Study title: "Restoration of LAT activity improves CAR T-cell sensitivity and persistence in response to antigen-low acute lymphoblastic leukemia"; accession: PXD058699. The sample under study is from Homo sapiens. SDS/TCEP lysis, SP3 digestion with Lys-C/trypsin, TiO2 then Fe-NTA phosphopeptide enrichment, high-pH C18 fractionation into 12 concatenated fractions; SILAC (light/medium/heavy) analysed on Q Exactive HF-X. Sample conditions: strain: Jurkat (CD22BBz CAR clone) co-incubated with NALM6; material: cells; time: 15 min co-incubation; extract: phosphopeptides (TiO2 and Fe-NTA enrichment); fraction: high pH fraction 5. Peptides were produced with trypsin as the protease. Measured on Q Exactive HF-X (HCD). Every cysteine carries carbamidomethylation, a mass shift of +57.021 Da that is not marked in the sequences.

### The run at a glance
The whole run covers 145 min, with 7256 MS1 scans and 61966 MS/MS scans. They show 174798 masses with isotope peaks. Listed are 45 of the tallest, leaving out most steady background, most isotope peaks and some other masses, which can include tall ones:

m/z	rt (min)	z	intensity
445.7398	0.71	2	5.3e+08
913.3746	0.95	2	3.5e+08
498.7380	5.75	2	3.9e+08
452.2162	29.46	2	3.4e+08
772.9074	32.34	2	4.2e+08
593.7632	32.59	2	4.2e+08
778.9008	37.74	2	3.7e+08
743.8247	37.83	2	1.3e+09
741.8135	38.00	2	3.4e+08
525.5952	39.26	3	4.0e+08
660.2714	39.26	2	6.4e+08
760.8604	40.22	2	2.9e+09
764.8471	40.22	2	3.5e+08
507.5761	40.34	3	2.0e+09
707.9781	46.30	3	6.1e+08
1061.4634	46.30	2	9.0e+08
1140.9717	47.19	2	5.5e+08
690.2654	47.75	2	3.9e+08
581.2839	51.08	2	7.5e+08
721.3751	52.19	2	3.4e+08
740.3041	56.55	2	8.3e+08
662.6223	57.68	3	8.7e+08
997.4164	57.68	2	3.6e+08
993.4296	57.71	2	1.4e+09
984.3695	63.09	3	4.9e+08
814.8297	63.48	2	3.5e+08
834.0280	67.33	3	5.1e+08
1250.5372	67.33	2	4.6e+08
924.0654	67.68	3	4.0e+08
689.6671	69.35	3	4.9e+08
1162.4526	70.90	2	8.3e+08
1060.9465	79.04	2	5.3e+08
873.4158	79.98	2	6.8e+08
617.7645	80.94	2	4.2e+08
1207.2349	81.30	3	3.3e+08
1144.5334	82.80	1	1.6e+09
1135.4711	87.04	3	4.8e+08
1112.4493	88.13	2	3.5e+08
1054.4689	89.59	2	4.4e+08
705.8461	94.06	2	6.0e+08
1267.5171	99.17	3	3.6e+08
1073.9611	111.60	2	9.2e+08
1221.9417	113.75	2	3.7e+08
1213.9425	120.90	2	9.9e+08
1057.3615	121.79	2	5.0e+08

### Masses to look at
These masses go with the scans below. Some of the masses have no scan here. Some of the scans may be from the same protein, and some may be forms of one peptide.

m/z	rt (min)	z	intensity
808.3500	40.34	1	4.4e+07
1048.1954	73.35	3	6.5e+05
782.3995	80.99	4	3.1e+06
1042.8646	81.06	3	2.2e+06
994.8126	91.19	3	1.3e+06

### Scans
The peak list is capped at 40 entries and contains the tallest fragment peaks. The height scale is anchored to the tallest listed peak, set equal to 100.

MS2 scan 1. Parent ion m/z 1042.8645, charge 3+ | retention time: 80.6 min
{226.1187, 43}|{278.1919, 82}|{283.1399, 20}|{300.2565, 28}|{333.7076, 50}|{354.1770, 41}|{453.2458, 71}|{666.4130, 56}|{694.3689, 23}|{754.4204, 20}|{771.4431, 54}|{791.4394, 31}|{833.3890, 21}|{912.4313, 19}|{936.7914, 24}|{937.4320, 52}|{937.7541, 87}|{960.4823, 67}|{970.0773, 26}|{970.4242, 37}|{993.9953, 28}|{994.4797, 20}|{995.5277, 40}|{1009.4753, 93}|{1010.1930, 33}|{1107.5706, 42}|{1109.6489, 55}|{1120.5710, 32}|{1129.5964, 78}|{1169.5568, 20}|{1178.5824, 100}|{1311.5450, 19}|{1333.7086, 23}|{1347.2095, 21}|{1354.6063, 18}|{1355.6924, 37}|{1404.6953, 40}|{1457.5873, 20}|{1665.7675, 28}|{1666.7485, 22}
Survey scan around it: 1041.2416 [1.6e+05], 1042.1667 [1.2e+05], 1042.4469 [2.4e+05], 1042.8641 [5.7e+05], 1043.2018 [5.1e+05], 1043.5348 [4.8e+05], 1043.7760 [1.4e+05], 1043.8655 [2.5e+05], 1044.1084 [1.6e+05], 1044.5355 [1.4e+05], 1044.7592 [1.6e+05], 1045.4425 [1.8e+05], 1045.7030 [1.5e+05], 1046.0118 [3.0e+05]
What each peak is: 278.19 y2 | 666.41 y5 | 333.71 y5^2 | 1665.77 y14 | 833.39 y14^2 | 912.43 y16^2 | 1009.48 y18^2 | 1178.58 y21^2 | 1404.70 y26^2 | 936.79 y26^3 | 771.44 b7 | 1109.65 b10 | 960.48 y18-H3PO4^2 | 1129.60 y21-H3PO4^2 | 1169.56 y21-H2O^2 | 1355.69 y26-H3PO4^2 | 754.42 b7-NH3 | 1010.19 precursor-H3PO4^3 | 226.12 int(PQ) | 283.14 int(PQG) | 354.18 int(PQGA) | 453.25 int(PQGAV)
What it could be:
1. K(+4.03)WPQGAVPQLPPSAPATSEMTTT(+79.97)PER(+6.02)PR(+6.02) 60%
2. K(+4.03)WPQGAVPQLPPSAPATS(+79.97)EMTTTPER(+6.02)PR(+6.02) 10%
3. K(+4.03)WPQGAVPQLPPSAPATSEMT(+79.97)TTPER(+6.02)PR(+6.02) 5%
4. K(+4.03)WPQGAVPQLPPSAPAT(+79.97)SEMTTTPER(+6.02)PR(+6.02) 5%
5. none of these 20%
The doubt is over which residue is modified.
Protein: Multifunctional protein CAD (CAD, P27708)

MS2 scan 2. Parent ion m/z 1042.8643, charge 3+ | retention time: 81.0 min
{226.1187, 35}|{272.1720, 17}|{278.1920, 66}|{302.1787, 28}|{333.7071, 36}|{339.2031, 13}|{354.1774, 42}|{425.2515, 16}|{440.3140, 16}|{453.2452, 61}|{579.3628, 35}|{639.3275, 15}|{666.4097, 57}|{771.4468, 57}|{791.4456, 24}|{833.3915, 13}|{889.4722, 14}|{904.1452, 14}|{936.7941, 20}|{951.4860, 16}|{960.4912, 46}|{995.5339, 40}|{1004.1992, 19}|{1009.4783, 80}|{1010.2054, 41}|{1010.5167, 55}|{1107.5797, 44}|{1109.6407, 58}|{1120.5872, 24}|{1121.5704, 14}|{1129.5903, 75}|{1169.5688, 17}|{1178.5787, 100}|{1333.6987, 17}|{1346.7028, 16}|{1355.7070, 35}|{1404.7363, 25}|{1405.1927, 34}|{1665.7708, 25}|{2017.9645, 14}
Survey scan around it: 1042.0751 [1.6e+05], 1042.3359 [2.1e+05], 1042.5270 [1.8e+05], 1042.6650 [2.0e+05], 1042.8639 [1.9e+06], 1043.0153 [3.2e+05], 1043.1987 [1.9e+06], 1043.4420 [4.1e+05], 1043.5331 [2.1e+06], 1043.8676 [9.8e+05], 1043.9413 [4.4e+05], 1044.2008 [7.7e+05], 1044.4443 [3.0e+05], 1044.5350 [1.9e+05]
What each peak is: 278.19 y2 | 440.31 y3 | 666.41 y5 | 333.71 y5^2 | 1665.77 y14 | 833.39 y14^2 | 2017.96 y18 | 1009.48 y18^2 | 1178.58 y21^2 | 936.79 y26^3 | 771.45 b7 | 1109.64 b10 | 960.49 y18-H3PO4^2 | 1129.59 y21-H3PO4^2 | 1169.57 y21-H2O^2 | 1355.71 y26-H3PO4^2 | 302.18 b2-NH3 | 1010.21 precursor-H3PO4^3 | 226.12 int(PQ) | 339.20 int(PQL) | 354.18 int(PQGA) | 453.25 int(PQGAV)
What it could be:
1. K(+4.03)WPQGAVPQLPPSAPATSEMTTT(+79.97)PER(+6.02)PR(+6.02) 60%
2. K(+4.03)WPQGAVPQLPPSAPATS(+79.97)EMTTTPER(+6.02)PR(+6.02) 10%
3. K(+4.03)WPQGAVPQLPPSAPATSEMT(+79.97)TTPER(+6.02)PR(+6.02) 5%
4. K(+4.03)WPQGAVPQLPPSAPAT(+79.97)SEMTTTPER(+6.02)PR(+6.02) 5%
5. none of these 20%
The doubt is over which residue is modified.
Protein: Multifunctional protein CAD (CAD, P27708)

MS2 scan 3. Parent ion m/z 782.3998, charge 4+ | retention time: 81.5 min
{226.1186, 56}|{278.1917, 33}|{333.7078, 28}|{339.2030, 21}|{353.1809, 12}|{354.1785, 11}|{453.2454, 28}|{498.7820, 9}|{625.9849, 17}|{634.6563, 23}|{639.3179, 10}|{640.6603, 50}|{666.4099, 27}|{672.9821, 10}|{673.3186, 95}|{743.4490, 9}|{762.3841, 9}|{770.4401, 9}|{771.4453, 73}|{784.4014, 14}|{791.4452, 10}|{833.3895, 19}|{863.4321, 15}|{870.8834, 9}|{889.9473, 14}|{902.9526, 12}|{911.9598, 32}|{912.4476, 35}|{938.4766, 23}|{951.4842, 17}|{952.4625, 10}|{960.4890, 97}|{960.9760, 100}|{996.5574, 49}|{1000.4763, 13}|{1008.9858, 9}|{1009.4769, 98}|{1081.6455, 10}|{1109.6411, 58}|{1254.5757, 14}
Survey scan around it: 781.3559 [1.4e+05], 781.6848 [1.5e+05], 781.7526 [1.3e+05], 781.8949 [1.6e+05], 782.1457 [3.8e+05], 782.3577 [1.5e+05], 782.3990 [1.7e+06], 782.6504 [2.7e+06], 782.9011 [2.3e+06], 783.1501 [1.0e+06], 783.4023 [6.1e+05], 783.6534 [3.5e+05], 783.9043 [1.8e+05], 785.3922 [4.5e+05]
What each peak is: 278.19 y2 | 666.41 y5 | 333.71 y5^2 | 833.39 y14^2 | 1009.48 y18^2 | 673.32 y18^3 | 771.45 b7 | 996.56 b9 | 498.78 b9^2 | 1109.64 b10 | 784.40 y14-H3PO4^2 | 863.43 y16-H3PO4^2 | 911.96 y17-H3PO4^2 | 960.49 y18-H3PO4^2 | 1000.48 y18-H2O^2 | 743.45 a7 | 1081.65 a10 | 226.12 int(PQ) | 339.20 int(PQL) | 353.18 int(PPSA) | 354.18 int(PQGA) | 453.25 int(PQGAV)
What it could be:
1. K(+4.03)WPQGAVPQLPPSAPATS(+79.97)EMTTTPER(+6.02)PR(+6.02) 30%
2. K(+4.03)WPQGAVPQLPPSAPATSEMTTT(+79.97)PER(+6.02)PR(+6.02) 25%
3. K(+4.03)WPQGAVPQLPPSAPAT(+79.97)SEMTTTPER(+6.02)PR(+6.02) 15%
4. K(+4.03)WPQGAVPQLPPSAPATSEMT(+79.97)TTPER(+6.02)PR(+6.02) 10%
5. none of these 20%
The doubt is over which residue is modified.
Protein: Multifunctional protein CAD (CAD, P27708), if the peptide is right

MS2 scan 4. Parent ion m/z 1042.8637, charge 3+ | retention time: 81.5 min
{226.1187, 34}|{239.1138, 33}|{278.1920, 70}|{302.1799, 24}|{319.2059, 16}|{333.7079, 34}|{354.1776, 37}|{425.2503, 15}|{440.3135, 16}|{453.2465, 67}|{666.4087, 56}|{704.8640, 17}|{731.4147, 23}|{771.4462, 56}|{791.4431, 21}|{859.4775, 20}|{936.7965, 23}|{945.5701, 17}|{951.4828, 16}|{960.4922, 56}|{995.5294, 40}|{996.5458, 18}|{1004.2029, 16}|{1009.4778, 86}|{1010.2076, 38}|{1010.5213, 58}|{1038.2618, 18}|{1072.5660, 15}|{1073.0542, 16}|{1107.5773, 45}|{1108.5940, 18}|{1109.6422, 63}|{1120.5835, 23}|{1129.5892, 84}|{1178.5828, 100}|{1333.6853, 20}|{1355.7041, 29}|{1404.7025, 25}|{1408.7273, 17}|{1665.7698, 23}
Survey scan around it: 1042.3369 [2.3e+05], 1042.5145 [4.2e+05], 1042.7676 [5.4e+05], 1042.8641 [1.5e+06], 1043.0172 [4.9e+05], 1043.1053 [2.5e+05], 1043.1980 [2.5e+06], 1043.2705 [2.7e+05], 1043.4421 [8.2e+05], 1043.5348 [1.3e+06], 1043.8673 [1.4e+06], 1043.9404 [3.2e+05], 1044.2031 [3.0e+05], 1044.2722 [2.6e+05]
What each peak is: 278.19 y2 | 440.31 y3 | 666.41 y5 | 333.71 y5^2 | 1665.77 y14 | 1009.48 y18^2 | 1178.58 y21^2 | 1404.70 y26^2 | 936.80 y26^3 | 319.21 b2 | 771.45 b7 | 1109.64 b10 | 731.41 b14^2 | 960.49 y18-H3PO4^2 | 1129.59 y21-H3PO4^2 | 1355.70 y26-H3PO4^2 | 302.18 b2-NH3 | 1010.21 precursor-H3PO4^3 | 226.12 int(PQ) | 354.18 int(PQGA) | 453.25 int(PQGAV)
What it could be:
1. K(+4.03)WPQGAVPQLPPSAPATSEMTTT(+79.97)PER(+6.02)PR(+6.02) 55%
2. K(+4.03)WPQGAVPQLPPSAPATS(+79.97)EMTTTPER(+6.02)PR(+6.02) 10%
3. K(+4.03)WPQGAVPQLPPSAPATSEMT(+79.97)TTPER(+6.02)PR(+6.02) 5%
4. K(+4.03)WPQGAVPQLPPSAPAT(+79.97)SEMTTTPER(+6.02)PR(+6.02) 5%
5. none of these 25%
The doubt is over which residue is modified.
Protein: Multifunctional protein CAD (CAD, P27708), if the peptide is right

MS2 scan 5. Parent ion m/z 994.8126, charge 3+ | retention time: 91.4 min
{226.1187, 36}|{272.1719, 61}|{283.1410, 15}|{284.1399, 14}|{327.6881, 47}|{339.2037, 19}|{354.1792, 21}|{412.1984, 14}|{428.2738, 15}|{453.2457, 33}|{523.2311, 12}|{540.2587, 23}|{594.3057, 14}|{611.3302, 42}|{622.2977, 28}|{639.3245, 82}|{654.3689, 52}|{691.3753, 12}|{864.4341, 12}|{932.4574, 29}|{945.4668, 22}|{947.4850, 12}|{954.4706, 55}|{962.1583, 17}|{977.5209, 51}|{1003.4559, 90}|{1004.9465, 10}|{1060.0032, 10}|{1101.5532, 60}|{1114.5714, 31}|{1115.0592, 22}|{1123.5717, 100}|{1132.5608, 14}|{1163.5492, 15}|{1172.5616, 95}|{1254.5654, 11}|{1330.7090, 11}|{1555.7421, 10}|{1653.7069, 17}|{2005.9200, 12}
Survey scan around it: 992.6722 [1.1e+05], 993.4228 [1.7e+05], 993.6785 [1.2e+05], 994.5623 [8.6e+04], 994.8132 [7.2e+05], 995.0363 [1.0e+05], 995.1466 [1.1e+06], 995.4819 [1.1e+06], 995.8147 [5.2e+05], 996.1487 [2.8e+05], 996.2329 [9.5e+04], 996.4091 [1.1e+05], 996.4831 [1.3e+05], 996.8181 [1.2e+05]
What each peak is: 272.17 y2 | 428.27 y3 | 654.37 y5 | 327.69 y5^2 | 2005.92 y18 | 1003.46 y18^2 | 1060.00 y19^2 | 1172.56 y21^2 | 284.14 b2 | 412.20 b3 | 540.26 b5 | 639.32 b6 | 864.43 b8 | 977.52 b9 | 1555.74 y14-H3PO4 | 954.47 y18-H3PO4^2 | 1123.57 y21-H3PO4^2 | 1163.55 y21-H2O^2 | 523.23 b5-NH3 | 622.30 b6-NH3 | 611.33 a6 | 962.16 precursor-H3PO4^3 | 226.12 int(PQ) | 283.14 int(PQG) | 339.20 int(PQL) | 354.18 int(PQGA) | 453.25 int(PQGAV)
What it could be:
1. WPQGAVPQLPPSAPATSEMTTT(+79.97)PERPR 50%
2. WPQGAVPQLPPSAPATS(+79.97)EMTTTPERPR 15%
3. WPQGAVPQLPPSAPATSEMT(+79.97)TTPERPR 5%
4. WPQGAVPQLPPSAPAT(+79.97)SEMTTTPERPR 5%
5. none of these 25%
The doubt is over which residue is modified.
Protein: Multifunctional protein CAD (CAD, P27708), if the peptide is right

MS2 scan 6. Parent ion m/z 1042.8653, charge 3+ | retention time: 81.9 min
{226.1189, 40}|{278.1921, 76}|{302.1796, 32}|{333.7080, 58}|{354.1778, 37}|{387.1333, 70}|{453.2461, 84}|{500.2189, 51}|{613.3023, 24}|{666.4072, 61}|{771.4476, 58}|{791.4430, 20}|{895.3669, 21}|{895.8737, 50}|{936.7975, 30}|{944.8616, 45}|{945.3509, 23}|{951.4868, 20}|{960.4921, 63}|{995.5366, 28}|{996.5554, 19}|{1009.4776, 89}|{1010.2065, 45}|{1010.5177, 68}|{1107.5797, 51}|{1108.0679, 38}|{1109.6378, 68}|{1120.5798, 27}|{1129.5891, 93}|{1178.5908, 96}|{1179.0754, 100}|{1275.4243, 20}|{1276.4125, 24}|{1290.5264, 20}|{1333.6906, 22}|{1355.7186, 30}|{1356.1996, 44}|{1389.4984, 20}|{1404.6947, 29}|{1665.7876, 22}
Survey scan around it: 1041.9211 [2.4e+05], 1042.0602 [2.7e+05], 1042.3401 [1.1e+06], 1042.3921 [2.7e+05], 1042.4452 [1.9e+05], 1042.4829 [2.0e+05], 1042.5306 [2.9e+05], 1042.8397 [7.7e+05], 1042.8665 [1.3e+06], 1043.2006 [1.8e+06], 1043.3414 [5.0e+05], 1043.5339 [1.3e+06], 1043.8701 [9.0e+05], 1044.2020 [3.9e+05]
What each peak is: 278.19 y2 | 666.41 y5 | 333.71 y5^2 | 1665.79 y14 | 1009.48 y18^2 | 1178.59 y21^2 | 1404.69 y26^2 | 936.80 y26^3 | 771.45 b7 | 996.56 b9 | 1109.64 b10 | 960.49 y18-H3PO4^2 | 1129.59 y21-H3PO4^2 | 1355.72 y26-H3PO4^2 | 302.18 b2-NH3 | 1010.21 precursor-H3PO4^3 | 226.12 int(PQ) | 354.18 int(PQGA) | 453.25 int(PQGAV)
What it could be:
1. K(+4.03)WPQGAVPQLPPSAPATSEMTTT(+79.97)PER(+6.02)PR(+6.02) 55%
2. K(+4.03)WPQGAVPQLPPSAPATS(+79.97)EMTTTPER(+6.02)PR(+6.02) 10%
3. K(+4.03)WPQGAVPQLPPS(+79.97)APATSEMTTTPER(+6.02)PR(+6.02) 5%
4. K(+4.03)WPQGAVPQLPPSAPATSEMT(+79.97)TTPER(+6.02)PR(+6.02) 5%
5. none of these 25%
The doubt is over which residue is modified.
Protein: Multifunctional protein CAD (CAD, P27708), if the peptide is right

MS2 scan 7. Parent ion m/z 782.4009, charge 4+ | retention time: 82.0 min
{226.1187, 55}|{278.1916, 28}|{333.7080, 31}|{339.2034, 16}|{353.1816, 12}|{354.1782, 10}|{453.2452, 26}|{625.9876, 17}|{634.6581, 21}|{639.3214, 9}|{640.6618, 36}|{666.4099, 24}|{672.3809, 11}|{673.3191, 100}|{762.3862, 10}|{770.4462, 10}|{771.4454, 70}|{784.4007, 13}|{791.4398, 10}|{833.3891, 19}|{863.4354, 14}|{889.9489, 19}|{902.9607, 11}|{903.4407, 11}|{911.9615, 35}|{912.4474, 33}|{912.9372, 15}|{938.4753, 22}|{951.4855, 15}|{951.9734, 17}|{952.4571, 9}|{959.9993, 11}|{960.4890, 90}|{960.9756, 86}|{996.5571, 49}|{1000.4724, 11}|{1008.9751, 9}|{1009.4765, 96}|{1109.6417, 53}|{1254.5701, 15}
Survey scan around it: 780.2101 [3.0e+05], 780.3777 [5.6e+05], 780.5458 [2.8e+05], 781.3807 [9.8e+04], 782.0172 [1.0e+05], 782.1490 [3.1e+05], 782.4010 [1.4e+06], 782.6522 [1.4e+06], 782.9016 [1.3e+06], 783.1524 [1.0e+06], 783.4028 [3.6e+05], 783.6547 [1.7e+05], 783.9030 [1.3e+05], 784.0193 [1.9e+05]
What each peak is: 278.19 y2 | 666.41 y5 | 333.71 y5^2 | 833.39 y14^2 | 1009.48 y18^2 | 673.32 y18^3 | 672.38 b6 | 771.45 b7 | 996.56 b9 | 1109.64 b10 | 784.40 y14-H3PO4^2 | 863.44 y16-H3PO4^2 | 911.96 y17-H3PO4^2 | 960.49 y18-H3PO4^2 | 1000.47 y18-H2O^2 | 226.12 int(PQ) | 339.20 int(PQL) | 353.18 int(PPSA) | 354.18 int(PQGA) | 453.25 int(PQGAV)
What it could be:
1. K(+4.03)WPQGAVPQLPPSAPATS(+79.97)EMTTTPER(+6.02)PR(+6.02) 30%
2. K(+4.03)WPQGAVPQLPPSAPATSEMTTT(+79.97)PER(+6.02)PR(+6.02) 25%
3. K(+4.03)WPQGAVPQLPPSAPAT(+79.97)SEMTTTPER(+6.02)PR(+6.02) 15%
4. K(+4.03)WPQGAVPQLPPSAPATSEMT(+79.97)TTPER(+6.02)PR(+6.02) 10%
5. none of these 20%
The doubt is over which residue is modified.
Protein: Multifunctional protein CAD (CAD, P27708), if the peptide is right

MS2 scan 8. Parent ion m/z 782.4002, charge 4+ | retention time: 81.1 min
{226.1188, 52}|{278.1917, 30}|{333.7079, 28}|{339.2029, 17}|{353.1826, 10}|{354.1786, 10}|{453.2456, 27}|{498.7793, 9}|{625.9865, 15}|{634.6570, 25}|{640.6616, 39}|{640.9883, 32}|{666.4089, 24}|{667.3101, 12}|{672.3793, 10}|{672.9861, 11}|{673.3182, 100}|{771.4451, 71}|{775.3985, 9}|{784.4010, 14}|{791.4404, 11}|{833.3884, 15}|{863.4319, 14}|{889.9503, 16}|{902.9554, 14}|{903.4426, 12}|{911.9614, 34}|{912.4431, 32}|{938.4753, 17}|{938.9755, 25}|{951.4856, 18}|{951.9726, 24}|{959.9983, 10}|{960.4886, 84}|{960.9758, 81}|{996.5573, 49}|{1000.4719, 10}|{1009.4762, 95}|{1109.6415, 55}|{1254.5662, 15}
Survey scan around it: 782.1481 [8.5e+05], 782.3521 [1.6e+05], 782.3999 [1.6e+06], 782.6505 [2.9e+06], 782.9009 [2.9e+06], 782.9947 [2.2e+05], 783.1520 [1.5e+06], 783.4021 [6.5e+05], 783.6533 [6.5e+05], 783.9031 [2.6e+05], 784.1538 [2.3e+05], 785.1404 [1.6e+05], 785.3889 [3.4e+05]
What each peak is: 278.19 y2 | 666.41 y5 | 333.71 y5^2 | 833.39 y14^2 | 1009.48 y18^2 | 673.32 y18^3 | 672.38 b6 | 771.45 b7 | 996.56 b9 | 498.78 b9^2 | 1109.64 b10 | 784.40 y14-H3PO4^2 | 863.43 y16-H3PO4^2 | 911.96 y17-H3PO4^2 | 960.49 y18-H3PO4^2 | 1000.47 y18-H2O^2 | 226.12 int(PQ) | 339.20 int(PQL) | 353.18 int(PPSA) | 354.18 int(PQGA) | 453.25 int(PQGAV)
What it could be:
1. K(+4.03)WPQGAVPQLPPSAPATS(+79.97)EMTTTPER(+6.02)PR(+6.02) 30%
2. K(+4.03)WPQGAVPQLPPSAPATSEMTTT(+79.97)PER(+6.02)PR(+6.02) 25%
3. K(+4.03)WPQGAVPQLPPSAPAT(+79.97)SEMTTTPER(+6.02)PR(+6.02) 15%
4. K(+4.03)WPQGAVPQLPPSAPATSEMT(+79.97)TTPER(+6.02)PR(+6.02) 10%
5. none of these 20%
The doubt is over which residue is modified.
Protein: Multifunctional protein CAD (CAD, P27708), if the peptide is right

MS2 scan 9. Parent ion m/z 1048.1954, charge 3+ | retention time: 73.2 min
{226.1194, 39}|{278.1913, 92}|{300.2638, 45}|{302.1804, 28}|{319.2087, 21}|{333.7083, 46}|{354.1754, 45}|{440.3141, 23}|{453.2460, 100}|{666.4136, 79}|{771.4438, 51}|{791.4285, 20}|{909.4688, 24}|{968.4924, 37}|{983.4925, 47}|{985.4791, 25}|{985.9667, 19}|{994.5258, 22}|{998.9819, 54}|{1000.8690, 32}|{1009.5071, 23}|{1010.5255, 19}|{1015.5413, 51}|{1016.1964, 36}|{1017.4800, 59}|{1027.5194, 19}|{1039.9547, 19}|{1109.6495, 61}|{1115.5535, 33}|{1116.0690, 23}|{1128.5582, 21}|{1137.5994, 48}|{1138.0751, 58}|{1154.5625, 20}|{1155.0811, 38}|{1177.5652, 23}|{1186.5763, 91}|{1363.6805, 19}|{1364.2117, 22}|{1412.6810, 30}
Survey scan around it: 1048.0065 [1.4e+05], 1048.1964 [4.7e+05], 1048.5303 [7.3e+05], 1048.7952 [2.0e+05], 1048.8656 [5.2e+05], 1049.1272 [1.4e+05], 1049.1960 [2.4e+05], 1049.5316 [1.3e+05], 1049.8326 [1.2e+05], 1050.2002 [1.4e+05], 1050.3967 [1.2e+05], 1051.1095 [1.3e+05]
What each peak is: 278.19 y2 | 440.31 y3 | 666.41 y5 | 333.71 y5^2 | 1017.48 y18^2 | 1186.58 y21^2 | 1412.68 y26^2 | 319.21 b2 | 771.44 b7 | 1109.65 b10 | 968.49 y18-H3PO4^2 | 985.48 y18-CH4SO^2 | 1137.60 y21-H3PO4^2 | 1177.57 y21-H2O^2 | 1363.68 y26-H3PO4^2 | 302.18 b2-NH3 | 1015.54 precursor-H3PO4^3 | 226.12 int(PQ) | 354.18 int(PQGA) | 453.25 int(PQGAV)
What it could be:
1. K(+4.03)WPQGAVPQLPPSAPATSEM(+15.99)TTT(+79.97)PER(+6.02)PR(+6.02) 35%
2. K(+4.03)WPQGAVPQLPPSAPATS(+79.97)EM(+15.99)TTTPER(+6.02)PR(+6.02) 5%
3. none of these 60%
The doubt is over which residue is modified.
Protein: Multifunctional protein CAD (CAD, P27708), if the peptide is right

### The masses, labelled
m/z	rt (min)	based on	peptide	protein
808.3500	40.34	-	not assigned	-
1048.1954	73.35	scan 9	K(+4.03)WPQGAVPQLPPSAPATSEM(+15.99)TTT(+79.97)PER(+6.02)PR(+6.02) (only a guess)	CAD, if the peptide is right
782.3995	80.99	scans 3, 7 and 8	K(+4.03)WPQGAVPQLPPSAPATS(+79.97)EMTTTPER(+6.02)PR(+6.02) (only a guess)	CAD, if the peptide is right
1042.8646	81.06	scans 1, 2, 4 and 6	K(+4.03)WPQGAVPQLPPSAPATSEMTTT(+79.97)PER(+6.02)PR(+6.02) (site uncertain)	CAD
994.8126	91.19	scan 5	WPQGAVPQLPPSAPATSEMTTT(+79.97)PERPR (only a guess)	CAD, if the peptide is right